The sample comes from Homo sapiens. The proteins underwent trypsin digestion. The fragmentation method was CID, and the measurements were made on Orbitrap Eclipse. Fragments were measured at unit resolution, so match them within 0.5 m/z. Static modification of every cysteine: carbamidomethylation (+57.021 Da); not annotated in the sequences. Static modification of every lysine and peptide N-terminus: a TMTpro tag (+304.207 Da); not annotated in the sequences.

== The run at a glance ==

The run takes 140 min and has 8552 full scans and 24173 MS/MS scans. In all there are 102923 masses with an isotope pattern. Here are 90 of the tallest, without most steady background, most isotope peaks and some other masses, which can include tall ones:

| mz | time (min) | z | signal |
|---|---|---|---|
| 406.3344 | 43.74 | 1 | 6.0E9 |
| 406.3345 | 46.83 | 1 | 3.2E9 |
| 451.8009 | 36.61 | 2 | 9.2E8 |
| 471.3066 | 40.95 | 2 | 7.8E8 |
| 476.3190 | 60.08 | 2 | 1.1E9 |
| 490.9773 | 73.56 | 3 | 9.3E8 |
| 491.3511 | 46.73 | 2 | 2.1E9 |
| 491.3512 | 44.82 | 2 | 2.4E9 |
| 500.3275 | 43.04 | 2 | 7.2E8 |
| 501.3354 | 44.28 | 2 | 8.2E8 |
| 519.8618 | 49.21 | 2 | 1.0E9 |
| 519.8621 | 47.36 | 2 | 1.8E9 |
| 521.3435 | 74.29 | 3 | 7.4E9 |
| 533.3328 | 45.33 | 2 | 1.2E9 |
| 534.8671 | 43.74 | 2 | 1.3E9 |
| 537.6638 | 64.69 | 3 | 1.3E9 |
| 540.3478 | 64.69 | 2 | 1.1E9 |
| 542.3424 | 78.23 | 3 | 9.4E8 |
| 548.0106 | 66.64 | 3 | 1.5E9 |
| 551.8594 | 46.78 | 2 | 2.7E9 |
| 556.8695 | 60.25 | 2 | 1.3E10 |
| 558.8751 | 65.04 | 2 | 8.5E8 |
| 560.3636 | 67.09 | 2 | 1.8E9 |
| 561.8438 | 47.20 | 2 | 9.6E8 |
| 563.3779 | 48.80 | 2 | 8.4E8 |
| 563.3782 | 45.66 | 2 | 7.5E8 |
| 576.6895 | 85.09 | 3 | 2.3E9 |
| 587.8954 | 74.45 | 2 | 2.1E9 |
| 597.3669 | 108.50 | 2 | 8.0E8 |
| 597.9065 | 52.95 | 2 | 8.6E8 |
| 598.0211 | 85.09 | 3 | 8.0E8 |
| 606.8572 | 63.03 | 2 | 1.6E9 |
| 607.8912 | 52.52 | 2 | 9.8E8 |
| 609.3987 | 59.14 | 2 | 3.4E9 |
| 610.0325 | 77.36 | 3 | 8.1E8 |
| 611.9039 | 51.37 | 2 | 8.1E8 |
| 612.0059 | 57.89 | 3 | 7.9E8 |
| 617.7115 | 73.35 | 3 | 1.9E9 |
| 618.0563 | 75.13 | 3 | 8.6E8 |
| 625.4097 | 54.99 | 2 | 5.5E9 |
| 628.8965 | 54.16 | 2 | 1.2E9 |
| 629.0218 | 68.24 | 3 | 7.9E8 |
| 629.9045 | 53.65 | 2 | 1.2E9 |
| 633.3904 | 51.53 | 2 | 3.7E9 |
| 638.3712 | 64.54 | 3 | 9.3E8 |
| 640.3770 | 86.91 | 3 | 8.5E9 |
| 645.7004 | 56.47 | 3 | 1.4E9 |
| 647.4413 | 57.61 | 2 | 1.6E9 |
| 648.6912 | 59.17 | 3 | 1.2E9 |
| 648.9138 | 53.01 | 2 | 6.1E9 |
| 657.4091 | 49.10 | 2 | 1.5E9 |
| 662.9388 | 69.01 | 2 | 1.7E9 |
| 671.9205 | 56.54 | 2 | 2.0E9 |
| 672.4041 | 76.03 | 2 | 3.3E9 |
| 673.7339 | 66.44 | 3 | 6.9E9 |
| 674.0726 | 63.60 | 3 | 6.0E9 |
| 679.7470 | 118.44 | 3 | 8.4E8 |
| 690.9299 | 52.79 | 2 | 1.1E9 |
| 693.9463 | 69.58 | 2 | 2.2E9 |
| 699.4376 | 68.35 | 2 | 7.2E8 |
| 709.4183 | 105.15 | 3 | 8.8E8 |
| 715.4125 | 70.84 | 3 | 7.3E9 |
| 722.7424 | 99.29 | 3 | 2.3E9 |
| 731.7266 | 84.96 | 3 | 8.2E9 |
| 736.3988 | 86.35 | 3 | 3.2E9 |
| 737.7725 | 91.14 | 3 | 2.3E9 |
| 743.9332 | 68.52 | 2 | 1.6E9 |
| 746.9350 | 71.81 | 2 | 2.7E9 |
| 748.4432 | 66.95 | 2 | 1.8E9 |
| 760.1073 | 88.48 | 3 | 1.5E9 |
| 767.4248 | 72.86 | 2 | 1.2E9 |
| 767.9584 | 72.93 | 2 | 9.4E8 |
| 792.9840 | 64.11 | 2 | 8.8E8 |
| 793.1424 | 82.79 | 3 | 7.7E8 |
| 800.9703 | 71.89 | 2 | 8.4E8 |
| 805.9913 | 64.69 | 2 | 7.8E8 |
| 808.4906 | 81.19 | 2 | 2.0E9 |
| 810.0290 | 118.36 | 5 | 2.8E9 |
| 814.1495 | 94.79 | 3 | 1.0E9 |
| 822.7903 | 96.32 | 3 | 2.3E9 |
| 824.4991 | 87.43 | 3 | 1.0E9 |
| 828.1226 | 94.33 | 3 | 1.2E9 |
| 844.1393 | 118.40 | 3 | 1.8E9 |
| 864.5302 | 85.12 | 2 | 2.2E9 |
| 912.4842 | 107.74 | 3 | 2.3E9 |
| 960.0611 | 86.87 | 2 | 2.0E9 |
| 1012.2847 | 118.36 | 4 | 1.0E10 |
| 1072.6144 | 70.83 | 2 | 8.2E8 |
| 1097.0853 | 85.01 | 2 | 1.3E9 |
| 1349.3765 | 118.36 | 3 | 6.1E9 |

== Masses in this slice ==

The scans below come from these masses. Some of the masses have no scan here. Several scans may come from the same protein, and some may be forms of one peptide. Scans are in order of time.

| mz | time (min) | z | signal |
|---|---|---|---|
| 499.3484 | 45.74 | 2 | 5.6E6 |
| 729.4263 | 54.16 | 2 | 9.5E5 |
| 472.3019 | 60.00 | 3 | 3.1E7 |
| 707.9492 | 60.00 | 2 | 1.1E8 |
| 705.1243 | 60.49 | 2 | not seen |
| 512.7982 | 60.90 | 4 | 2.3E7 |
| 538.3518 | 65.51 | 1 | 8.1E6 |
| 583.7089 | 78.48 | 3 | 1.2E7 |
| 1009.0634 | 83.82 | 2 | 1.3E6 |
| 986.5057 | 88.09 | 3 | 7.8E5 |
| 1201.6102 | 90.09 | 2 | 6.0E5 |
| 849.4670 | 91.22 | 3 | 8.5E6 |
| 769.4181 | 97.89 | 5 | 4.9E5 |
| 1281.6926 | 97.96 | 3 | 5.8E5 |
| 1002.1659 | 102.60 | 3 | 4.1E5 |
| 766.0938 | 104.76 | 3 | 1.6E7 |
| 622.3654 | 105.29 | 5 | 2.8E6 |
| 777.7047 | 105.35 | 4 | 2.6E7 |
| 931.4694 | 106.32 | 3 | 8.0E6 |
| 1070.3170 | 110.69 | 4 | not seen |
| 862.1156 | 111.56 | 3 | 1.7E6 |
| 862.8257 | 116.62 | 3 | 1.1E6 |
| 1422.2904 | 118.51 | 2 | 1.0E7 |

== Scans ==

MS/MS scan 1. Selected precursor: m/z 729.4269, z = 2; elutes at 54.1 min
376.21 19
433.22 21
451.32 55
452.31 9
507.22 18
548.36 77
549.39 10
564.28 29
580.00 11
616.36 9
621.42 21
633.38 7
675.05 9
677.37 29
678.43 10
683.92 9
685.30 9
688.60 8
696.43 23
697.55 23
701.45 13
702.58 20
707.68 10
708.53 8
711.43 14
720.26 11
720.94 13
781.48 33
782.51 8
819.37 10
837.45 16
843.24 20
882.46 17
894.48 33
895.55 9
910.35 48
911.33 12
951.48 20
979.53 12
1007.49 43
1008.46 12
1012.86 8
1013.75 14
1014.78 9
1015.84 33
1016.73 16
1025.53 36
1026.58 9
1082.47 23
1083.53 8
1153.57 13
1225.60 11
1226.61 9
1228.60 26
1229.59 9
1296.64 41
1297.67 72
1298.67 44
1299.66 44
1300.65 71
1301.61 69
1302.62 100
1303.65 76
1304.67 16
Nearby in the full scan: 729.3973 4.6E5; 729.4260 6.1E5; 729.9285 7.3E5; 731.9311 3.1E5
Ranked matches:
* QMGSWLK - highly likely
Protein: Plasma alpha-L-fucosidase (FUCA2, Q9BTY2)
Assigned peaks:
376.21 19 ?
433.22 21 b1
451.32 55 y1
452.31 9 y1 isotope
507.22 18 ?
548.36 77 ?
549.39 10 ?
564.28 29 b2 or y2
580.00 11 ?
616.36 9 ?
621.42 21 b3
633.38 7 ?
675.05 9 ?
677.37 29 ?
678.43 10 ?
683.92 9 ?
685.30 9 ?
688.60 8 ?
696.43 23 ?
697.55 23 ?
701.45 13 ?
702.58 20 ?
707.68 10 ?
708.53 8 ?
711.43 14 ?
720.26 11 precursor-H2O++
720.94 13 ?
781.48 33 ?
782.51 8 ?
819.37 10 ?
837.45 16 y4
843.24 20 ?
882.46 17 ?
894.48 33 y5
895.55 9 y5 isotope
910.35 48 ?
911.33 12 ?
951.48 20 ?
979.53 12 a6
1007.49 43 b6
1008.46 12 b6 isotope
1012.86 8 ?
1013.75 14 ?
1014.78 9 ?
1015.84 33 ?
1016.73 16 ?
1025.53 36 y6
1026.58 9 y6 isotope
1082.47 23 ?
1083.53 8 ?
1153.57 13 ?
1225.60 11 ?
1226.61 9 ?
1228.60 26 ?
1229.59 9 ?
1296.64 41 ?
1297.67 72 ?
1298.67 44 ?
1299.66 44 ?
1300.65 71 ?
1301.61 69 ?
1302.62 100 ?
1303.65 76 ?
1304.67 16 ?

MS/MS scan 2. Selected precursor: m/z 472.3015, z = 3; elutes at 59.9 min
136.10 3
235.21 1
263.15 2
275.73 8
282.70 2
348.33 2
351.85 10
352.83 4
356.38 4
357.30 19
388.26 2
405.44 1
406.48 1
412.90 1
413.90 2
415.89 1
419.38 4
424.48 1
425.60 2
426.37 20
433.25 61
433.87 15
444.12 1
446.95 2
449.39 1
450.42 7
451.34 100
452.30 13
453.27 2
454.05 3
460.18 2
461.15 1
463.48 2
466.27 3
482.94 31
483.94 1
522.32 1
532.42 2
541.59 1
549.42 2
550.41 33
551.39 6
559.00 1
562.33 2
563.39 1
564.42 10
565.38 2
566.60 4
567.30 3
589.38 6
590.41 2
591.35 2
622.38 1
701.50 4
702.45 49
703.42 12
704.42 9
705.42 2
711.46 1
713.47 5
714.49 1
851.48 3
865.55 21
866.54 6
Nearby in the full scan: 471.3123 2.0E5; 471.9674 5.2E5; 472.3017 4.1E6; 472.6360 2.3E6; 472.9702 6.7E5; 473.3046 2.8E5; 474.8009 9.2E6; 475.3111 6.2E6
Ranked matches:
* NLGLYVK - almost certain
Protein: Neutral alpha-glucosidase AB (GANAB, Q14697)
Assigned peaks:
136.10 3 Y immonium
235.21 1 ?
263.15 2 ?
275.73 8 y2++
282.70 2 ?
348.33 2 ?
351.85 10 b4++
352.83 4 ?
356.38 4 ?
357.30 19 y3++
388.26 2 ?
405.44 1 ?
406.48 1 ?
412.90 1 ?
413.90 2 ?
415.89 1 ?
419.38 4 b1
424.48 1 ?
425.60 2 ?
426.37 20 ?
433.25 61 b5++
433.87 15 ?
444.12 1 ?
446.95 2 ?
449.39 1 ?
450.42 7 ?
451.34 100 y1
452.30 13 y1 isotope
453.27 2 ?
454.05 3 ?
460.18 2 ?
461.15 1 ?
463.48 2 ?
466.27 3 ?
482.94 31 b6++
483.94 1 ?
522.32 1 ?
532.42 2 ?
541.59 1 ?
549.42 2 ?
550.41 33 y2
551.39 6 y2 isotope
559.00 1 ?
562.33 2 ?
563.39 1 ?
564.42 10 ?
565.38 2 ?
566.60 4 ?
567.30 3 ?
589.38 6 b3
590.41 2 b3 isotope
591.35 2 ?
622.38 1 ?
701.50 4 ?
702.45 49 b4
703.42 12 b4 isotope
704.42 9 ?
705.42 2 ?
711.46 1 ?
713.47 5 y3
714.49 1 y3 isotope
851.48 3 ?
865.55 21 b5
866.54 6 ?

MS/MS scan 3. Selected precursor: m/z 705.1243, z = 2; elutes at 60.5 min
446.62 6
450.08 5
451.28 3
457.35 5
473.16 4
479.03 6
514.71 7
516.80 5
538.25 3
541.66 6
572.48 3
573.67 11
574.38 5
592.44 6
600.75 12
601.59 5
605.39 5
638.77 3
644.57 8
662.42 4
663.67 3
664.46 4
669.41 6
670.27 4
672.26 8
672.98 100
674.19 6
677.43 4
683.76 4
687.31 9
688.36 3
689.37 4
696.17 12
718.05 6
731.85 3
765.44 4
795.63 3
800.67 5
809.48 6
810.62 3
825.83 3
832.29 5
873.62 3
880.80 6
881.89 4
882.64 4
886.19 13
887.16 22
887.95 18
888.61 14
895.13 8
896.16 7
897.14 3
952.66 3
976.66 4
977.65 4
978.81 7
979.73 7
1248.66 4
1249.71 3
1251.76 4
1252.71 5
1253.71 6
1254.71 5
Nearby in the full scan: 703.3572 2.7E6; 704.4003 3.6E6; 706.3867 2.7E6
Ranked matches: not identified

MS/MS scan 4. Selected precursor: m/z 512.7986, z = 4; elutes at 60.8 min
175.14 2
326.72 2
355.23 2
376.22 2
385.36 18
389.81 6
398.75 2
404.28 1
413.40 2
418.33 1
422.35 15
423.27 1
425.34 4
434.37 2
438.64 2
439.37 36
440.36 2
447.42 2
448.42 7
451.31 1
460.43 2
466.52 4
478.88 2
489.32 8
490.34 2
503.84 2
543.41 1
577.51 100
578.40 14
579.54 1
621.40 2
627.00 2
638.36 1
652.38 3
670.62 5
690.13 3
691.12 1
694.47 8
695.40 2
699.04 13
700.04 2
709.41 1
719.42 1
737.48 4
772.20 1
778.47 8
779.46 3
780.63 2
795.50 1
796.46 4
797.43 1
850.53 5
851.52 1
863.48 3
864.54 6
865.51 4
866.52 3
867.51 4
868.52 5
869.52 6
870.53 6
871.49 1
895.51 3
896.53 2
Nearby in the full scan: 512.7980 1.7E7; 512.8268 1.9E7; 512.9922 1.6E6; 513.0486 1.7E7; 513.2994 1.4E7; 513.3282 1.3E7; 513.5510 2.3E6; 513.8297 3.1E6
Ranked matches:
* ALYGSVPVLLAHNPHR - almost certain
Protein: Neutral alpha-glucosidase AB (GANAB, Q14697)
Assigned peaks:
175.14 2 ?
326.72 2 ?
355.23 2 ?
376.22 2 ?
385.36 18 y10+++
389.81 6 ?
398.75 2 ?
404.28 1 ?
413.40 2 ?
418.33 1 ?
422.35 15 ?
423.27 1 ?
425.34 4 ?
434.37 2 ?
438.64 2 ?
439.37 36 ?
440.36 2 ?
447.42 2 ?
448.42 7 ?
451.31 1 ?
460.43 2 ?
466.52 4 ?
478.88 2 ?
489.32 8 b2
490.34 2 b2 isotope
503.84 2 ?
543.41 1 ?
577.51 100 y10++
578.40 14 ?
579.54 1 ?
621.40 2 ?
627.00 2 y11++
638.36 1 ?
652.38 3 b3
670.62 5 y12++
690.13 3 ?
691.12 1 ?
694.47 8 ?
695.40 2 ?
699.04 13 y13++
700.04 2 ?
709.41 1 ?
719.42 1 ?
737.48 4 ?
772.20 1 ?
778.47 8 b5-H2O
779.46 3 b5-H2O isotope
780.63 2 ?
795.50 1 ?
796.46 4 b5
797.43 1 b5 isotope
850.53 5 ?
851.52 1 ?
863.48 3 ?
864.54 6 ?
865.51 4 ?
866.52 3 ?
867.51 4 ?
868.52 5 ?
869.52 6 ?
870.53 6 ?
871.49 1 ?
895.51 3 b6
896.53 2 b6 isotope

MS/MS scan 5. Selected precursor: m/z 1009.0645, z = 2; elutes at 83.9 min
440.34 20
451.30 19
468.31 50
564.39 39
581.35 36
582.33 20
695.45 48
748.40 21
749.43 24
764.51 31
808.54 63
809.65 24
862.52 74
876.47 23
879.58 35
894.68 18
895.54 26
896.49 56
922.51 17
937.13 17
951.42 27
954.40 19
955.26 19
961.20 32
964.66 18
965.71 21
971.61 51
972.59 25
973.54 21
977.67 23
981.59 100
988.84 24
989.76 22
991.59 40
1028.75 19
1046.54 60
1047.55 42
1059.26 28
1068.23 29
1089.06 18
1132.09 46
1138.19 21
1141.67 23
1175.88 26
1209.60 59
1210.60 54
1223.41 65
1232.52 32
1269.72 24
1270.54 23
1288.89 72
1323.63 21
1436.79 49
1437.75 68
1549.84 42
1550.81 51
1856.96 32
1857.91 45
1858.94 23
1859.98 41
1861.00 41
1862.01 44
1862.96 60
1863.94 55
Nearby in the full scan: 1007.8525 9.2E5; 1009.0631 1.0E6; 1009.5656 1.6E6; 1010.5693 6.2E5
Ranked matches:
* YINLYGLQQQGIFR - almost certain
Protein: SLIT-ROBO Rho GTPase-activating protein 3 (SRGAP3, O43295)
Assigned peaks:
440.34 20 a1
451.30 19 ?
468.31 50 b1
564.39 39 ?
581.35 36 b2
582.33 20 ?
695.45 48 b3
748.40 21 y6
749.43 24 ?
764.51 31 ?
808.54 63 b4
809.65 24 b4 isotope
862.52 74 ?
876.47 23 y7
879.58 35 ?
894.68 18 ?
895.54 26 ?
896.49 56 ?
922.51 17 ?
937.13 17 ?
951.42 27 ?
954.40 19 b5-NH3
955.26 19 ?
961.20 32 ?
964.66 18 ?
965.71 21 ?
971.61 51 b5
972.59 25 ?
973.54 21 ?
977.67 23 ?
981.59 100 ?
988.84 24 ?
989.76 22 ?
991.59 40 ?
1028.75 19 b6
1046.54 60 y9
1047.55 42 y9 isotope
1059.26 28 ?
1068.23 29 ?
1089.06 18 ?
1132.09 46 ?
1138.19 21 ?
1141.67 23 b7
1175.88 26 ?
1209.60 59 y10
1210.60 54 y10 isotope
1223.41 65 ?
1232.52 32 ?
1269.72 24 b8
1270.54 23 b8 isotope
1288.89 72 ?
1323.63 21 ?
1436.79 49 y12
1437.75 68 ?
1549.84 42 y13
1550.81 51 ?
1856.96 32 ?
1857.91 45 ?
1858.94 23 ?
1859.98 41 ?
1861.00 41 ?
1862.01 44 ?
1862.96 60 ?
1863.94 55 ?

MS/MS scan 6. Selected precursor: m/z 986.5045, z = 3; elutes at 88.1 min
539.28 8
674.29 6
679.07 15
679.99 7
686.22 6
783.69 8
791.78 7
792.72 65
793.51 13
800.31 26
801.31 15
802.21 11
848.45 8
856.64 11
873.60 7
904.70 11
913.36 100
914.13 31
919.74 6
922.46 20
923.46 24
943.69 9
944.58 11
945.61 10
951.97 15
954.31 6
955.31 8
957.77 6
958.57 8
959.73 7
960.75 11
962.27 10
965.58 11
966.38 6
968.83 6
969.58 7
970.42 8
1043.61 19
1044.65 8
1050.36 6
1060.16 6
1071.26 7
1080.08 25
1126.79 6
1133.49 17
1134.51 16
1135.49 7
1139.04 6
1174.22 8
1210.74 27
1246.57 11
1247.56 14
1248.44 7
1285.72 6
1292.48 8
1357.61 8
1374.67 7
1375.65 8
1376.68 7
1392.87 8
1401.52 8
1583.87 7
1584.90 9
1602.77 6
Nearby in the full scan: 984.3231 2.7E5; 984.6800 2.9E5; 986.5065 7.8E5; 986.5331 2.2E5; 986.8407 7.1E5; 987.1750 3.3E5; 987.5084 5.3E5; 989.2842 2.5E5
Ranked matches:
* QQIGNVVNQANLQLFWNM(+15.99)YNSR - almost certain
Protein: Isoform 2 of Protein NDRG4 (NDRG4, Q9ULP0-2) (or a close relative)
Assigned peaks:
539.28 8 y4
674.29 6 b3
679.07 15 ?
679.99 7 ?
686.22 6 y5
783.69 8 b12-H2O++
791.78 7 ?
792.72 65 b12++
793.51 13 ?
800.31 26 y6
801.31 15 ?
802.21 11 ?
848.45 8 ?
856.64 11 b13++
873.60 7 ?
904.70 11 ?
913.36 100 b14++
914.13 31 ?
919.74 6 ?
922.46 20 ?
923.46 24 ?
943.69 9 ?
944.58 11 b6
945.61 10 ?
951.97 15 ?
954.31 6 ?
955.31 8 ?
957.77 6 ?
958.57 8 ?
959.73 7 ?
960.75 11 ?
962.27 10 ?
965.58 11 ?
966.38 6 ?
968.83 6 ?
969.58 7 ?
970.42 8 ?
1043.61 19 b7
1044.65 8 b7 isotope
1050.36 6 ?
1060.16 6 ?
1071.26 7 ?
1080.08 25 b16++
1126.79 6 ?
1133.49 17 y8
1134.51 16 ?
1135.49 7 ?
1139.04 6 ?
1174.22 8 ?
1210.74 27 ?
1246.57 11 y9
1247.56 14 ?
1248.44 7 ?
1285.72 6 b9
1292.48 8 ?
1357.61 8 y10-NH3
1374.67 7 y10
1375.65 8 ?
1376.68 7 ?
1392.87 8 ?
1401.52 8 ?
1583.87 7 b12
1584.90 9 ?
1602.77 6 ?

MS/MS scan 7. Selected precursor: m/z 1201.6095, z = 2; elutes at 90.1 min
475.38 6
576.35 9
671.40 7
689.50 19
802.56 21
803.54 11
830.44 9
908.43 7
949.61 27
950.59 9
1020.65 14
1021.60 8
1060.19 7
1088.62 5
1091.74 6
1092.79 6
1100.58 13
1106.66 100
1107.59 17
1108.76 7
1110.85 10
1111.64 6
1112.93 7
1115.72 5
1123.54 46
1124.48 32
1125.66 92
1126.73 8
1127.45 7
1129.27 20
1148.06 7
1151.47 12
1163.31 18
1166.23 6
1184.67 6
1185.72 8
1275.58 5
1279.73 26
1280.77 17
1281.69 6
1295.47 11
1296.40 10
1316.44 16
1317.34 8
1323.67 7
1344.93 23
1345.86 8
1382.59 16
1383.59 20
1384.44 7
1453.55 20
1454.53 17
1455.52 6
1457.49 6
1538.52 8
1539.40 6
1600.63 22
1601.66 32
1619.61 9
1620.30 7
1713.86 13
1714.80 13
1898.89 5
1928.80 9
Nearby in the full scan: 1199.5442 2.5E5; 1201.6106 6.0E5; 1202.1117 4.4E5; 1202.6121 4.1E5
Ranked matches:
* GLTLLFASGDSGAGCWSVSGR - highly likely
Protein: Tripeptidyl-peptidase 1 (TPP1, O14773)
Assigned peaks:
475.38 6 b2
576.35 9 b3
671.40 7 b4-H2O
689.50 19 b4
802.56 21 b5
803.54 11 b5 isotope
830.44 9 ?
908.43 7 y8
949.61 27 b6
950.59 9 b6 isotope
1020.65 14 b7
1021.60 8 b7 isotope
1060.19 7 ?
1088.62 5 ?
1091.74 6 ?
1092.79 6 ?
1100.58 13 ?
1106.66 100 ?
1107.59 17 ?
1108.76 7 ?
1110.85 10 ?
1111.64 6 ?
1112.93 7 ?
1115.72 5 ?
1123.54 46 y11
1124.48 32 y11 isotope
1125.66 92 ?
1126.73 8 ?
1127.45 7 ?
1129.27 20 ?
1148.06 7 ?
1151.47 12 ?
1163.31 18 ?
1166.23 6 ?
1184.67 6 ?
1185.72 8 ?
1275.58 5 ?
1279.73 26 b10
1280.77 17 b10 isotope
1281.69 6 ?
1295.47 11 y13
1296.40 10 y13 isotope
1316.44 16 ?
1317.34 8 ?
1323.67 7 ?
1344.93 23 ?
1345.86 8 ?
1382.59 16 y14
1383.59 20 ?
1384.44 7 ?
1453.55 20 y15
1454.53 17 y15 isotope
1455.52 6 ?
1457.49 6 ?
1538.52 8 ?
1539.40 6 ?
1600.63 22 y16
1601.66 32 ?
1619.61 9 ?
1620.30 7 ?
1713.86 13 y17
1714.80 13 y17 isotope
1898.89 5 ?
1928.80 9 ?

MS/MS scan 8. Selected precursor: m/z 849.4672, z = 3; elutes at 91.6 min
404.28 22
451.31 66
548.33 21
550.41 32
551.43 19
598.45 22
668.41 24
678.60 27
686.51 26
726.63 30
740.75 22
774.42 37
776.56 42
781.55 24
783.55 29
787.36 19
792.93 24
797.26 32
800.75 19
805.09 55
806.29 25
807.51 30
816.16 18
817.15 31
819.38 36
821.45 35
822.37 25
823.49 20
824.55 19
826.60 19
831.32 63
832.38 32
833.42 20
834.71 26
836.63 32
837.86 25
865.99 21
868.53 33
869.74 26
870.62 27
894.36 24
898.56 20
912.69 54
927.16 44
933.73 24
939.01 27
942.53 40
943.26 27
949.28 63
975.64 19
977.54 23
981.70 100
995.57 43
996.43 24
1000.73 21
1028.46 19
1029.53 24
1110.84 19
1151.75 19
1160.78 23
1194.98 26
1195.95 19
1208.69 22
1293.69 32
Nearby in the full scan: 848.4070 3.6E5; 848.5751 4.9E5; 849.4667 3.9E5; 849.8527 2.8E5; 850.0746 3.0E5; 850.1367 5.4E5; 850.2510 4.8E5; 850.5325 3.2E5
Ranked matches:
* VSGTSASTPVFGGILSLINEHR - almost certain
Protein: Tripeptidyl-peptidase 1 (TPP1, O14773)
Assigned peaks:
404.28 22 b1
451.31 66 ?
548.33 21 b3
550.41 32 ?
551.43 19 ?
598.45 22 ?
668.41 24 y5
678.60 27 y12++
686.51 26 ?
726.63 30 ?
740.75 22 ?
774.42 37 ?
776.56 42 y14++
781.55 24 y6
783.55 29 b14++
787.36 19 ?
792.93 24 ?
797.26 32 ?
800.75 19 ?
805.09 55 ?
806.29 25 ?
807.51 30 b6
816.16 18 ?
817.15 31 ?
819.38 36 ?
821.45 35 ?
822.37 25 ?
823.49 20 ?
824.55 19 ?
826.60 19 ?
831.32 63 ?
832.38 32 ?
833.42 20 ?
834.71 26 ?
836.63 32 ?
837.86 25 ?
865.99 21 ?
868.53 33 y7
869.74 26 ?
870.62 27 y16++
894.36 24 b7
898.56 20 ?
912.69 54 ?
927.16 44 ?
933.73 24 ?
939.01 27 ?
942.53 40 ?
943.26 27 ?
949.28 63 ?
975.64 19 ?
977.54 23 b8-H2O
981.70 100 y8
995.57 43 b8
996.43 24 b8 isotope
1000.73 21 ?
1028.46 19 y20++
1029.53 24 ?
1110.84 19 ?
1151.75 19 y10
1160.78 23 ?
1194.98 26 ?
1195.95 19 ?
1208.69 22 y11
1293.69 32 ?

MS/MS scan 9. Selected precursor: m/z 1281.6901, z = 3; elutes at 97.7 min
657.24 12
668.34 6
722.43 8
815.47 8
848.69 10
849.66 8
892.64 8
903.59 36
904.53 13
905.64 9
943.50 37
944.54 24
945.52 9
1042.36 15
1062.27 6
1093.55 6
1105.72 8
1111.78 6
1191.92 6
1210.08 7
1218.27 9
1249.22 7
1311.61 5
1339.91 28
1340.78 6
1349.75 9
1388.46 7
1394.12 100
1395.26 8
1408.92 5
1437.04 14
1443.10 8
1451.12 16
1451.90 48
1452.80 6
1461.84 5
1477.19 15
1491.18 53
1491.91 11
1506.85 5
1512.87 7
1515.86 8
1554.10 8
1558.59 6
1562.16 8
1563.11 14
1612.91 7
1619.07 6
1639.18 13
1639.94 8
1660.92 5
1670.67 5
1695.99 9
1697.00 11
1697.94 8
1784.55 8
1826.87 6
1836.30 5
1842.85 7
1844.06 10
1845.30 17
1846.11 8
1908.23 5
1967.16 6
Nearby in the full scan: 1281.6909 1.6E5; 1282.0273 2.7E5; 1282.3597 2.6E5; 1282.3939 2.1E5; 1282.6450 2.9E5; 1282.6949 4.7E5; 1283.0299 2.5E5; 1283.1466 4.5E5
Ranked matches:
* SIYFQPPSFYVSAQDLPHIENGGVAVLTGK - highly likely
Protein: Apoptosis-inducing factor 1, mitochondrial (AIFM1, O95831)
Assigned peaks:
657.24 12 ?
668.34 6 b3
722.43 8 y4
815.47 8 b4
848.69 10 y14++
849.66 8 ?
892.64 8 y6
903.59 36 ?
904.53 13 ?
905.64 9 ?
943.50 37 b5
944.54 24 b5 isotope
945.52 9 ?
1042.36 15 ?
1062.27 6 y18++
1093.55 6 ?
1105.72 8 ?
1111.78 6 ?
1191.92 6 b18++
1210.08 7 ?
1218.27 9 ?
1249.22 7 ?
1311.61 5 ?
1339.91 28 ?
1340.78 6 ?
1349.75 9 ?
1388.46 7 ?
1394.12 100 ?
1395.26 8 ?
1408.92 5 ?
1437.04 14 ?
1443.10 8 ?
1451.12 16 y25++
1451.90 48 ?
1452.80 6 ?
1461.84 5 y12
1477.19 15 ?
1491.18 53 ?
1491.91 11 ?
1506.85 5 ?
1512.87 7 ?
1515.86 8 ?
1554.10 8 ?
1558.59 6 ?
1562.16 8 ?
1563.11 14 ?
1612.91 7 ?
1619.07 6 ?
1639.18 13 ?
1639.94 8 ?
1660.92 5 y28-H2O++
1670.67 5 ?
1695.99 9 y14
1697.00 11 b29++
1697.94 8 ?
1784.55 8 ?
1826.87 6 ?
1836.30 5 ?
1842.85 7 ?
1844.06 10 ?
1845.30 17 ?
1846.11 8 ?
1908.23 5 ?
1967.16 6 ?

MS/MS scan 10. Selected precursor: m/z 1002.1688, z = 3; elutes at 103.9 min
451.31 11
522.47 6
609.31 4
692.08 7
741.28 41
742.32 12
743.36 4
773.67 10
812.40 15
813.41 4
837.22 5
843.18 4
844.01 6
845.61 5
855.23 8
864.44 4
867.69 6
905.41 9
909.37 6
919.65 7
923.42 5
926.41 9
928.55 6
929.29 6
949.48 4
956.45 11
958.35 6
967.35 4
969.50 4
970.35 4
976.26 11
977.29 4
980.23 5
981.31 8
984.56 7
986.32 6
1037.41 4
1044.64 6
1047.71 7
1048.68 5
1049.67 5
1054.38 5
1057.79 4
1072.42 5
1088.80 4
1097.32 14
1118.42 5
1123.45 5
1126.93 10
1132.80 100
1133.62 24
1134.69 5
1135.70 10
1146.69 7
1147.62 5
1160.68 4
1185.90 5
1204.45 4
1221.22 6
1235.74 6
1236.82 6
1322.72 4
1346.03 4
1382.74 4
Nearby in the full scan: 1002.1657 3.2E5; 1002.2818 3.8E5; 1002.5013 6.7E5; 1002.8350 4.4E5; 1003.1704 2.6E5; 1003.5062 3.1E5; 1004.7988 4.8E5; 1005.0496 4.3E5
Ranked matches:
* LGLALNYSVFYYEIQNAPEQACH - highly likely
Protein: 14-3-3 protein gamma (YWHAG, P61981)
Assigned peaks:
451.31 11 ?
522.47 6 ?
609.31 4 ?
692.08 7 ?
741.28 41 y6
742.32 12 y6 isotope
743.36 4 ?
773.67 10 b11++
812.40 15 y7
813.41 4 y7 isotope
837.22 5 ?
843.18 4 ?
844.01 6 ?
845.61 5 ?
855.23 8 b12++
864.44 4 ?
867.69 6 ?
905.41 9 ?
909.37 6 y8-NH3
919.65 7 b13++
923.42 5 ?
926.41 9 y8
928.55 6 ?
929.29 6 ?
949.48 4 ?
956.45 11 ?
958.35 6 ?
967.35 4 ?
969.50 4 ?
970.35 4 ?
976.26 11 b14++
977.29 4 ?
980.23 5 ?
981.31 8 ?
984.56 7 ?
986.32 6 ?
1037.41 4 y9-NH3
1044.64 6 ?
1047.71 7 ?
1048.68 5 ?
1049.67 5 ?
1054.38 5 y9
1057.79 4 ?
1072.42 5 ?
1088.80 4 ?
1097.32 14 b16++
1118.42 5 ?
1123.45 5 ?
1126.93 10 ?
1132.80 100 b17++
1133.62 24 ?
1134.69 5 ?
1135.70 10 ?
1146.69 7 ?
1147.62 5 ?
1160.68 4 ?
1185.90 5 ?
1204.45 4 ?
1221.22 6 ?
1235.74 6 b9
1236.82 6 b9 isotope
1322.72 4 ?
1346.03 4 ?
1382.74 4 b10

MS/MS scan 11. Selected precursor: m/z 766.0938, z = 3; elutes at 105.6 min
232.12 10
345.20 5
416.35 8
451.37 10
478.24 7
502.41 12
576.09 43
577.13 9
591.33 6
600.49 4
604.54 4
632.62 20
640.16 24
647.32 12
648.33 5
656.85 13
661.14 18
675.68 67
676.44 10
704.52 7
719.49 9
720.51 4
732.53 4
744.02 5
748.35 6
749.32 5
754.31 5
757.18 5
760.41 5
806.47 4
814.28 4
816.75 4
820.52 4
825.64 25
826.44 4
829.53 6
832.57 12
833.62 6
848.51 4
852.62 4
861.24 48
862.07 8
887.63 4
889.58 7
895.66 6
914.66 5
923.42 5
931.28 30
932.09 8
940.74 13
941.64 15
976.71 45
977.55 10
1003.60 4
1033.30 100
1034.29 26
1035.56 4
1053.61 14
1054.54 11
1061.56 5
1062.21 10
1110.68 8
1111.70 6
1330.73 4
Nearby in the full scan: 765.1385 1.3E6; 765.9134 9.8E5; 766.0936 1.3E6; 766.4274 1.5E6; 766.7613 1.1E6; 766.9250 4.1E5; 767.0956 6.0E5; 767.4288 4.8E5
Ranked matches:
* SITIIGGGFLGSELACALGR - almost certain
Protein: Apoptosis-inducing factor 1, mitochondrial (AIFM1, O95831)
Assigned peaks:
232.12 10 y2
345.20 5 y3
416.35 8 y4
451.37 10 ?
478.24 7 ?
502.41 12 b8++
576.09 43 y5
577.13 9 y5 isotope
591.33 6 ?
600.49 4 ?
604.54 4 ?
632.62 20 b10++
640.16 24 ?
647.32 12 y6
648.33 5 y6 isotope
656.85 13 ?
661.14 18 b11++
675.68 67 y13++
676.44 10 ?
704.52 7 ?
719.49 9 b4
720.51 4 b4 isotope
732.53 4 ?
744.02 5 ?
748.35 6 ?
749.32 5 ?
754.31 5 ?
757.18 5 ?
760.41 5 ?
806.47 4 ?
814.28 4 ?
816.75 4 ?
820.52 4 ?
825.64 25 b14++
826.44 4 ?
829.53 6 ?
832.57 12 b5
833.62 6 b5 isotope
848.51 4 ?
852.62 4 ?
861.24 48 b15++
862.07 8 ?
887.63 4 ?
889.58 7 ?
895.66 6 ?
914.66 5 ?
923.42 5 ?
931.28 30 ?
932.09 8 ?
940.74 13 ?
941.64 15 ?
976.71 45 b17++ or y9
977.55 10 ?
1003.60 4 b8
1033.30 100 b18++ or y10
1034.29 26 ?
1035.56 4 ?
1053.61 14 ?
1054.54 11 ?
1061.56 5 b19++
1062.21 10 ?
1110.68 8 ?
1111.70 6 ?
1330.73 4 ?

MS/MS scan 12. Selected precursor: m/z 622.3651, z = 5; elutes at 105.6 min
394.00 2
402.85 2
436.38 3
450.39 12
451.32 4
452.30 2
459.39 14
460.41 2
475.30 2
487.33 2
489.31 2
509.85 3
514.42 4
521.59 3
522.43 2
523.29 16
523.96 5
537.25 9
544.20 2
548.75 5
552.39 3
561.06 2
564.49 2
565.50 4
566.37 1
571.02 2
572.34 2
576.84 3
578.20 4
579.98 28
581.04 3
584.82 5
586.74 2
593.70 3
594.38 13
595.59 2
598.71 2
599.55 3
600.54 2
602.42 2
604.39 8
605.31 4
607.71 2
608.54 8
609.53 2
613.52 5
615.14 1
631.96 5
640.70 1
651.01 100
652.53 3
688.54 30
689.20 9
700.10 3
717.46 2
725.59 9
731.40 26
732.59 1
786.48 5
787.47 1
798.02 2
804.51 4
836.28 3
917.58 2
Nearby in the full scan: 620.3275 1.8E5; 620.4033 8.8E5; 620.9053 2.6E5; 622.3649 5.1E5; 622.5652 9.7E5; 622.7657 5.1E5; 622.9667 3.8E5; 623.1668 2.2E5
Ranked matches:
* ALLDSLQLGPDSLTVHLIHEVTK - almost certain
Protein: Neutral alpha-glucosidase AB (GANAB, Q14697)
Assigned peaks:
394.00 2 ?
402.85 2 ?
436.38 3 ?
450.39 12 ?
451.32 4 ?
452.30 2 ?
459.39 14 y5++ or b6++
460.41 2 ?
475.30 2 ?
487.33 2 ?
489.31 2 ?
509.85 3 ?
514.42 4 ?
521.59 3 ?
522.43 2 ?
523.29 16 b7++
523.96 5 ?
537.25 9 ?
544.20 2 ?
548.75 5 ?
552.39 3 y2
561.06 2 ?
564.49 2 ?
565.50 4 ?
566.37 1 ?
571.02 2 ?
572.34 2 ?
576.84 3 ?
578.20 4 ?
579.98 28 b8++
581.04 3 ?
584.82 5 ?
586.74 2 ?
593.70 3 ?
594.38 13 ?
595.59 2 ?
598.71 2 ?
599.55 3 ?
600.54 2 ?
602.42 2 ?
604.39 8 ?
605.31 4 ?
607.71 2 ?
608.54 8 b9++
609.53 2 ?
613.52 5 ?
615.14 1 ?
631.96 5 ?
640.70 1 ?
651.01 100 y15+++
652.53 3 ?
688.54 30 y16+++
689.20 9 ?
700.10 3 ?
717.46 2 b4
725.59 9 ?
731.40 26 y17+++
732.59 1 ?
786.48 5 b5-H2O
787.47 1 b5-H2O isotope
798.02 2 ?
804.51 4 b5
836.28 3 ?
917.58 2 ?

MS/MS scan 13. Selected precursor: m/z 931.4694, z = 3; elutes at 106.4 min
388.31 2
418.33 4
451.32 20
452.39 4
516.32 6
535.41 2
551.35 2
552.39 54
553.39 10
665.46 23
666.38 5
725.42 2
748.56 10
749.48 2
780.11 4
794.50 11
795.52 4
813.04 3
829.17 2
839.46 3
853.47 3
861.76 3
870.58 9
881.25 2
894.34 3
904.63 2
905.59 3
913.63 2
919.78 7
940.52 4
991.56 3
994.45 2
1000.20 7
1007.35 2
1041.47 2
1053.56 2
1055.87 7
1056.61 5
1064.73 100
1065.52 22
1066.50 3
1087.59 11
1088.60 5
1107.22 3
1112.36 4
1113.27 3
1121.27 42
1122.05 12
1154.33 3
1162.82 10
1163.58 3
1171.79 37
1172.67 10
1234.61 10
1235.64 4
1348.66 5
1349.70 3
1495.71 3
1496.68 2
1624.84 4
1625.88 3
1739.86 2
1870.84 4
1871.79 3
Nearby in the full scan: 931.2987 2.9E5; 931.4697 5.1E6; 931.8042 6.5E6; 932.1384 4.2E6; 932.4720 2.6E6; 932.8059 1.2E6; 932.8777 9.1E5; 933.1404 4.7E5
Ranked matches:
* LCFNTFFNFEDMQEITK - almost certain
Protein: Isoform 2 of Protein NDRG4 (NDRG4, Q9ULP0-2) (or a close relative)
Assigned peaks:
388.31 2 ?
418.33 4 b1
451.32 20 y1
452.39 4 y1 isotope
516.32 6 ?
535.41 2 ?
551.35 2 ?
552.39 54 y2
553.39 10 y2 isotope
665.46 23 y3
666.38 5 y3 isotope
725.42 2 b3
748.56 10 b9++
749.48 2 ?
780.11 4 y10++
794.50 11 y4
795.52 4 y4 isotope
813.04 3 b10++
829.17 2 ?
839.46 3 b4
853.47 3 y11++
861.76 3 ?
870.58 9 b11++
881.25 2 ?
894.34 3 ?
904.63 2 ?
905.59 3 y5-NH3
913.63 2 ?
919.78 7 ?
940.52 4 b5
991.56 3 ?
994.45 2 ?
1000.20 7 b13++
1007.35 2 ?
1041.47 2 ?
1053.56 2 y6
1055.87 7 ?
1056.61 5 ?
1064.73 100 b14++
1065.52 22 ?
1066.50 3 ?
1087.59 11 b6
1088.60 5 b6 isotope
1107.22 3 ?
1112.36 4 ?
1113.27 3 ?
1121.27 42 b15++
1122.05 12 ?
1154.33 3 ?
1162.82 10 b16-H2O++
1163.58 3 ?
1171.79 37 b16++
1172.67 10 ?
1234.61 10 b7
1235.64 4 b7 isotope
1348.66 5 b8
1349.70 3 b8 isotope
1495.71 3 b9
1496.68 2 b9 isotope
1624.84 4 b10
1625.88 3 b10 isotope
1739.86 2 b11
1870.84 4 b12
1871.79 3 b12 isotope

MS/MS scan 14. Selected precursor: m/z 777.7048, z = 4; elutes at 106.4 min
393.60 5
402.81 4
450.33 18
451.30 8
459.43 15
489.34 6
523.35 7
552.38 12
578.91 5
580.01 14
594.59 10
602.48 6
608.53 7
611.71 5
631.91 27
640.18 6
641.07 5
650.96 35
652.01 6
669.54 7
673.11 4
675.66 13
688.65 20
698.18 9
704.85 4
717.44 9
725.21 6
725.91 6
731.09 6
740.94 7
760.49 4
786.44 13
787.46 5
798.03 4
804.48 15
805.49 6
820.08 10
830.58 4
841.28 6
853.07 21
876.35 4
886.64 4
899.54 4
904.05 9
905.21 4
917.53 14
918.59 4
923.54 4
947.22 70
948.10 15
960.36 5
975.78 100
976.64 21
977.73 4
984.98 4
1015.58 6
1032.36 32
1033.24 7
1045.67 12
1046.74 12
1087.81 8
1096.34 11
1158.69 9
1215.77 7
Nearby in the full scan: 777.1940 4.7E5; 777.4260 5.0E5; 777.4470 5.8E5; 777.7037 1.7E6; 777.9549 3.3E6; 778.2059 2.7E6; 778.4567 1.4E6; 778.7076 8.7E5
The same neutral mass as scan 12, at another charge. Recurring here: that scan's b4, b5, b8++, y2, y15+++ and y16+++.
Ranked matches:
* ALLDSLQLGPDSLTVHLIHEVTK - almost certain
Protein: Neutral alpha-glucosidase AB (GANAB, Q14697)
Assigned peaks:
393.60 5 ?
402.81 4 ?
450.33 18 ?
451.30 8 ?
459.43 15 y5++ or b6++
489.34 6 b2
523.35 7 ?
552.38 12 y2
578.91 5 ?
580.01 14 b8++
594.59 10 ?
602.48 6 b3
608.53 7 ?
611.71 5 ?
631.91 27 y14+++ or y8-H2O++
640.18 6 ?
641.07 5 ?
650.96 35 y15+++
652.01 6 ?
669.54 7 ?
673.11 4 ?
675.66 13 ?
688.65 20 y16+++
698.18 9 ?
704.85 4 ?
717.44 9 b4
725.21 6 ?
725.91 6 ?
731.09 6 ?
740.94 7 y10++
760.49 4 ?
786.44 13 b5-H2O
787.46 5 b5-H2O isotope
798.03 4 ?
804.48 15 b5
805.49 6 ?
820.08 10 b20+++
830.58 4 ?
841.28 6 ?
853.07 21 b21+++
876.35 4 ?
886.64 4 ?
899.54 4 ?
904.05 9 ?
905.21 4 ?
917.53 14 y5 or b6
918.59 4 ?
923.54 4 ?
947.22 70 y14++
948.10 15 ?
960.36 5 ?
975.78 100 y15++
976.64 21 ?
977.73 4 ?
984.98 4 ?
1015.58 6 ?
1032.36 32 y16++
1033.24 7 ?
1045.67 12 b7
1046.74 12 ?
1087.81 8 ?
1096.34 11 y17++ or b18++
1158.69 9 b8
1215.77 7 b9

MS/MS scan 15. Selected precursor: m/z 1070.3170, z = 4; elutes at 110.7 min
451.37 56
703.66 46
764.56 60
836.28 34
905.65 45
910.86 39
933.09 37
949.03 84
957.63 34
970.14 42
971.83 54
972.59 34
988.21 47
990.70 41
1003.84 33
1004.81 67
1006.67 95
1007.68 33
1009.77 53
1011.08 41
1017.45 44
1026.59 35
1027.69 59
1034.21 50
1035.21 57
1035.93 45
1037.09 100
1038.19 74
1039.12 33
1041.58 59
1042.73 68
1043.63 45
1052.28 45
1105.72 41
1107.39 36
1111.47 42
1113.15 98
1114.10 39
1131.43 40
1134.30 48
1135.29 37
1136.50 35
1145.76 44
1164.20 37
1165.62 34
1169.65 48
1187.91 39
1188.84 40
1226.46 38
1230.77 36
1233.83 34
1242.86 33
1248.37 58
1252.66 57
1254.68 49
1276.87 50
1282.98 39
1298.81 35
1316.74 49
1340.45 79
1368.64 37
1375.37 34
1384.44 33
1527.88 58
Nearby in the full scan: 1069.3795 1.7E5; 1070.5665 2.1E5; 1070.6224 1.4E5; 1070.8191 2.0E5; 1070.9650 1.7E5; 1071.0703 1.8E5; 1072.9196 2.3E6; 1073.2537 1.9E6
Ranked matches:
* EYLQCLHFDCLLDGGVINLSVPIVLTATHEDK - almost certain
Protein: Bifunctional 3'-phosphoadenosine 5'-phosphosulfate synthase 1 (PAPSS1, O43252)
Assigned peaks:
451.37 56 y1
703.66 46 ?
764.56 60 ?
836.28 34 ?
905.65 45 ?
910.86 39 ?
933.09 37 ?
949.03 84 b12++
957.63 34 ?
970.14 42 ?
971.83 54 ?
972.59 34 ?
988.21 47 ?
990.70 41 ?
1003.84 33 ?
1004.81 67 ?
1006.67 95 b13++
1007.68 33 ?
1009.77 53 ?
1011.08 41 ?
1017.45 44 ?
1026.59 35 ?
1027.69 59 y16++
1034.21 50 ?
1035.21 57 b14++
1035.93 45 ?
1037.09 100 ?
1038.19 74 ?
1039.12 33 ?
1041.58 59 ?
1042.73 68 ?
1043.63 45 ?
1052.28 45 ?
1105.72 41 y7 or y18++
1107.39 36 ?
1111.47 42 b6
1113.15 98 b16++
1114.10 39 ?
1131.43 40 ?
1134.30 48 y19++
1135.29 37 ?
1136.50 35 ?
1145.76 44 ?
1164.20 37 ?
1165.62 34 ?
1169.65 48 b17++
1187.91 39 ?
1188.84 40 ?
1226.46 38 ?
1230.77 36 ?
1233.83 34 ?
1242.86 33 ?
1248.37 58 y21++
1252.66 57 ?
1254.68 49 ?
1276.87 50 ?
1282.98 39 ?
1298.81 35 ?
1316.74 49 ?
1340.45 79 ?
1368.64 37 ?
1375.37 34 ?
1384.44 33 ?
1527.88 58 y11

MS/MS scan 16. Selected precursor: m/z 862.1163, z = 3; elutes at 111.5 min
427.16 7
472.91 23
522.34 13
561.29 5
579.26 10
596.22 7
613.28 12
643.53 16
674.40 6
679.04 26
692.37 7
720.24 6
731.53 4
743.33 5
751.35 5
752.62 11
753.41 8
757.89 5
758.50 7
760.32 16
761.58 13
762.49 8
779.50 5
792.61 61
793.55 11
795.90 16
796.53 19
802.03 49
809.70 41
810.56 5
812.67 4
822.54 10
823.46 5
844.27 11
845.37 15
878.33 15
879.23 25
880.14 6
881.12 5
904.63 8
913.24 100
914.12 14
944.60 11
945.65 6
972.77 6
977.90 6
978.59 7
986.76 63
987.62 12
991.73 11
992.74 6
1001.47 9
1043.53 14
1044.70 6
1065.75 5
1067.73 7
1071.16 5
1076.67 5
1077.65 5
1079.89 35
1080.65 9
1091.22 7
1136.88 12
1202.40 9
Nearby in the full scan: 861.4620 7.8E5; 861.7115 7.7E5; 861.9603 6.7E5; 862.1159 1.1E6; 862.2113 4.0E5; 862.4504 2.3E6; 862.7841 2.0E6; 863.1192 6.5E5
Compared with scan 6, the neutral mass is about 373.16 Da lighter. Shared peaks include that scan's b3, b6, b7, b12++, b14++ and b16++. Shifted by that mass: that scan's y6 to 427.16 (y3 here), y8 to 760.32 (y5 here), y10 to 1001.47 (y7 here).
Ranked matches:
* QQIGNVVNQANLQLFWNMY - highly likely
Protein: Isoform 2 of Protein NDRG4 (NDRG4, Q9ULP0-2) (or a close relative)
Assigned peaks:
427.16 7 y3
472.91 23 b6++
522.34 13 ?
561.29 5 b2
579.26 10 ?
596.22 7 y4-NH3
613.28 12 y4
643.53 16 b9++
674.40 6 b3
679.04 26 b10++
692.37 7 ?
720.24 6 ?
731.53 4 b4
743.33 5 y5-NH3
751.35 5 ?
752.62 11 ?
753.41 8 ?
757.89 5 ?
758.50 7 ?
760.32 16 y5
761.58 13 ?
762.49 8 ?
779.50 5 ?
792.61 61 b12++
793.55 11 ?
795.90 16 ?
796.53 19 ?
802.03 49 ?
809.70 41 ?
810.56 5 ?
812.67 4 ?
822.54 10 ?
823.46 5 ?
844.27 11 ?
845.37 15 b5
878.33 15 ?
879.23 25 ?
880.14 6 ?
881.12 5 ?
904.63 8 ?
913.24 100 b14++
914.12 14 ?
944.60 11 b6
945.65 6 b6 isotope
972.77 6 ?
977.90 6 ?
978.59 7 ?
986.76 63 b15++
987.62 12 ?
991.73 11 ?
992.74 6 ?
1001.47 9 y7
1043.53 14 b7
1044.70 6 b7 isotope
1065.75 5 ?
1067.73 7 ?
1071.16 5 ?
1076.67 5 ?
1077.65 5 ?
1079.89 35 b16++
1080.65 9 ?
1091.22 7 ?
1136.88 12 b17++
1202.40 9 b18++

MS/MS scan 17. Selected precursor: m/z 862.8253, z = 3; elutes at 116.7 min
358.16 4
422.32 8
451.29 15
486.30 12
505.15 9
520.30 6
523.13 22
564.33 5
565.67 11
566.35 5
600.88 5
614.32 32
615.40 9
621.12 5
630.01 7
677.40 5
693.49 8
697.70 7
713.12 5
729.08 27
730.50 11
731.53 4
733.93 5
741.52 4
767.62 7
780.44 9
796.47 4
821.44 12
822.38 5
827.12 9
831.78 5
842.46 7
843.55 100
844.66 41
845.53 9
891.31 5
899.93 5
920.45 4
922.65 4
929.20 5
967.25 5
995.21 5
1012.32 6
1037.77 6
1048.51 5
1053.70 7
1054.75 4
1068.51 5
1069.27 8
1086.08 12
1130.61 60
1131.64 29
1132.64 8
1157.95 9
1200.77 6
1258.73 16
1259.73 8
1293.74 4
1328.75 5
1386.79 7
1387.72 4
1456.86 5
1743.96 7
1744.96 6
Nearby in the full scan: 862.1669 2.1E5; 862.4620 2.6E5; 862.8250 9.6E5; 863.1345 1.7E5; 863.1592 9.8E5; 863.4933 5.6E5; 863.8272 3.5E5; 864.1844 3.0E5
Ranked matches:
* TNPLIPLFQQPLVQEIFER - almost certain
Protein: TBC1 domain family member 22B (TBC1D22B, Q9NU19)
Assigned peaks:
358.16 4 ?
422.32 8 ?
451.29 15 y3
486.30 12 ?
505.15 9 ?
520.30 6 b2
523.13 22 ?
564.33 5 y4
565.67 11 y9++
566.35 5 ?
600.88 5 ?
614.32 32 ?
615.40 9 ?
621.12 5 ?
630.01 7 y10++
677.40 5 ?
693.49 8 y5
697.70 7 ?
713.12 5 ?
729.08 27 b10++
730.50 11 b4
731.53 4 b4 isotope
733.93 5 ?
741.52 4 ?
767.62 7 y12++
780.44 9 ?
796.47 4 ?
821.44 12 y6
822.38 5 y6 isotope
827.12 9 ?
831.78 5 ?
842.46 7 ?
843.55 100 b5
844.66 41 b5 isotope
845.53 9 ?
891.31 5 ?
899.93 5 ?
920.45 4 y7
922.65 4 b6-H2O
929.20 5 y15++
967.25 5 ?
995.21 5 ?
1012.32 6 b15++
1037.77 6 ?
1048.51 5 ?
1053.70 7 b7
1054.75 4 b7 isotope
1068.51 5 ?
1069.27 8 ?
1086.08 12 ?
1130.61 60 y9
1131.64 29 y9 isotope
1132.64 8 ?
1157.95 9 ?
1200.77 6 b8
1258.73 16 y10
1259.73 8 y10 isotope
1293.74 4 ?
1328.75 5 b9
1386.79 7 y11
1387.72 4 y11 isotope
1456.86 5 b10
1743.96 7 y14
1744.96 6 y14 isotope

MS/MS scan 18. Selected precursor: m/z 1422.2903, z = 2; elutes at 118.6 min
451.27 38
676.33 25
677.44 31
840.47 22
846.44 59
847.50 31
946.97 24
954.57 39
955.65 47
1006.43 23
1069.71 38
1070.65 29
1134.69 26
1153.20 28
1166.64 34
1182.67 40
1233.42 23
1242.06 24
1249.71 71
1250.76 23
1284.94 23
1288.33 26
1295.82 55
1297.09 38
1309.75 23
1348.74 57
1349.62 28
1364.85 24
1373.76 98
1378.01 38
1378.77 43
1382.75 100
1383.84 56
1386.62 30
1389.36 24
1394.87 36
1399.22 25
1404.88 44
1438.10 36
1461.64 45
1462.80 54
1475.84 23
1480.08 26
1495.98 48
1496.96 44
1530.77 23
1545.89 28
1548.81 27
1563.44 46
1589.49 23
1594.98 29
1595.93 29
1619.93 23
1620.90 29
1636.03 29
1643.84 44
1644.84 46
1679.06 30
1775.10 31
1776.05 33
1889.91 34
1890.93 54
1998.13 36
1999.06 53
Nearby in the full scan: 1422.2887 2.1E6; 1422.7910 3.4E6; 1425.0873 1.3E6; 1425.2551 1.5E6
Ranked matches:
* ELEAVCQDVLSLLDNYLIK - almost certain
Protein: 14-3-3 protein gamma (YWHAG, P61981)
Assigned peaks:
451.27 38 y1
676.33 25 b3
677.44 31 y3
840.47 22 y4
846.44 59 b5
847.50 31 b5 isotope
946.97 24 ?
954.57 39 y5
955.65 47 ?
1006.43 23 b6
1069.71 38 y6
1070.65 29 y6 isotope
1134.69 26 b7
1153.20 28 ?
1166.64 34 ?
1182.67 40 y7
1233.42 23 ?
1242.06 24 ?
1249.71 71 b8
1250.76 23 b8 isotope
1284.94 23 ?
1288.33 26 ?
1295.82 55 y8
1297.09 38 ?
1309.75 23 ?
1348.74 57 b9
1349.62 28 b9 isotope
1364.85 24 y9-H2O
1373.76 98 ?
1378.01 38 ?
1378.77 43 ?
1382.75 100 y9
1383.84 56 y9 isotope
1386.62 30 ?
1389.36 24 ?
1394.87 36 ?
1399.22 25 ?
1404.88 44 ?
1438.10 36 ?
1461.64 45 b10
1462.80 54 ?
1475.84 23 ?
1480.08 26 ?
1495.98 48 y10
1496.96 44 y10 isotope
1530.77 23 b11-H2O
1545.89 28 ?
1548.81 27 b11
1563.44 46 ?
1589.49 23 ?
1594.98 29 y11
1595.93 29 y11 isotope
1619.93 23 ?
1620.90 29 ?
1636.03 29 ?
1643.84 44 b12-H2O
1644.84 46 b12-H2O isotope
1679.06 30 ?
1775.10 31 b13
1776.05 33 b13 isotope
1889.91 34 b14
1890.93 54 ?
1998.13 36 y14
1999.06 53 y14 isotope

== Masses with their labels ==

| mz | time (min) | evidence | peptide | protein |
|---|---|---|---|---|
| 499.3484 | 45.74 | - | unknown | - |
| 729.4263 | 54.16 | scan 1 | QMGSWLK | FUCA2 |
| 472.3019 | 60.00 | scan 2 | NLGLYVK | GANAB |
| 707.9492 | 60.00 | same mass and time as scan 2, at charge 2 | NLGLYVK | GANAB |
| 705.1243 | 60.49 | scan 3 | unknown | - |
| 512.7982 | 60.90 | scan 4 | ALYGSVPVLLAHNPHR | GANAB |
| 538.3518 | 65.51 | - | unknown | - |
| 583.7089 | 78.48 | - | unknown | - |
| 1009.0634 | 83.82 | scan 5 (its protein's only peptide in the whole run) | YINLYGLQQQGIFR | SRGAP3 (rests on one peptide) |
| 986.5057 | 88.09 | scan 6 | QQIGNVVNQANLQLFWNM(+15.99)YNSR | NDRG4 (or a close relative) |
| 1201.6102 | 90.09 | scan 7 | GLTLLFASGDSGAGCWSVSGR | TPP1 |
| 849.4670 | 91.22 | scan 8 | VSGTSASTPVFGGILSLINEHR | TPP1 |
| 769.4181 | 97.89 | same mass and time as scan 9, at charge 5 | SIYFQPPSFYVSAQDLPHIENGGVAVLTGK | AIFM1 |
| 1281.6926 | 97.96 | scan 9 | SIYFQPPSFYVSAQDLPHIENGGVAVLTGK | AIFM1 |
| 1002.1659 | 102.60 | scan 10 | LGLALNYSVFYYEIQNAPEQACH | YWHAG |
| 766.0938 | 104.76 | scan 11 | SITIIGGGFLGSELACALGR | AIFM1 |
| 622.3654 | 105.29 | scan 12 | ALLDSLQLGPDSLTVHLIHEVTK | GANAB |
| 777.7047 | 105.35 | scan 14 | ALLDSLQLGPDSLTVHLIHEVTK | GANAB |
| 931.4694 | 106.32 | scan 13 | LCFNTFFNFEDMQEITK | NDRG4 (or a close relative) |
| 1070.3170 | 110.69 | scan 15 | EYLQCLHFDCLLDGGVINLSVPIVLTATHEDK | PAPSS1 |
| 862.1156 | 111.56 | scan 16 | QQIGNVVNQANLQLFWNMY | NDRG4 (or a close relative) |
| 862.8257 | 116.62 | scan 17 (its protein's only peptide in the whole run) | TNPLIPLFQQPLVQEIFER | TBC1D22B (rests on one peptide) |
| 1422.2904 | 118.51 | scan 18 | ELEAVCQDVLSLLDNYLIK | YWHAG |

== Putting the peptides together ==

- Scans 2, 4, 12 and 14: 3 peptides of Neutral alpha-glucosidase AB (GANAB, Q14697). These scans cover residues 62-84, 294-309 and 485-491 of its 944 residues.
- Scans 6, 13 and 16: 3 peptides of Isoform 2 of Protein NDRG4 (NDRG4, Q9ULP0-2). These scans cover residues 45-61 and 187-208 of its 339 residues. Each could also come from a close relative.
- Scans 7 and 8: 2 peptides of Tripeptidyl-peptidase 1 (TPP1, O14773). These scans cover residues 351-371 and 471-492 of its 563 residues.
- Scans 9 and 11: 2 peptides of Apoptosis-inducing factor 1, mitochondrial (AIFM1, O95831). These scans cover residues 202-231 and 302-321 of its 613 residues.
- Scans 10 and 18: 2 peptides of 14-3-3 protein gamma (YWHAG, P61981). These scans cover residues 92-110 and 173-195 of its 247 residues.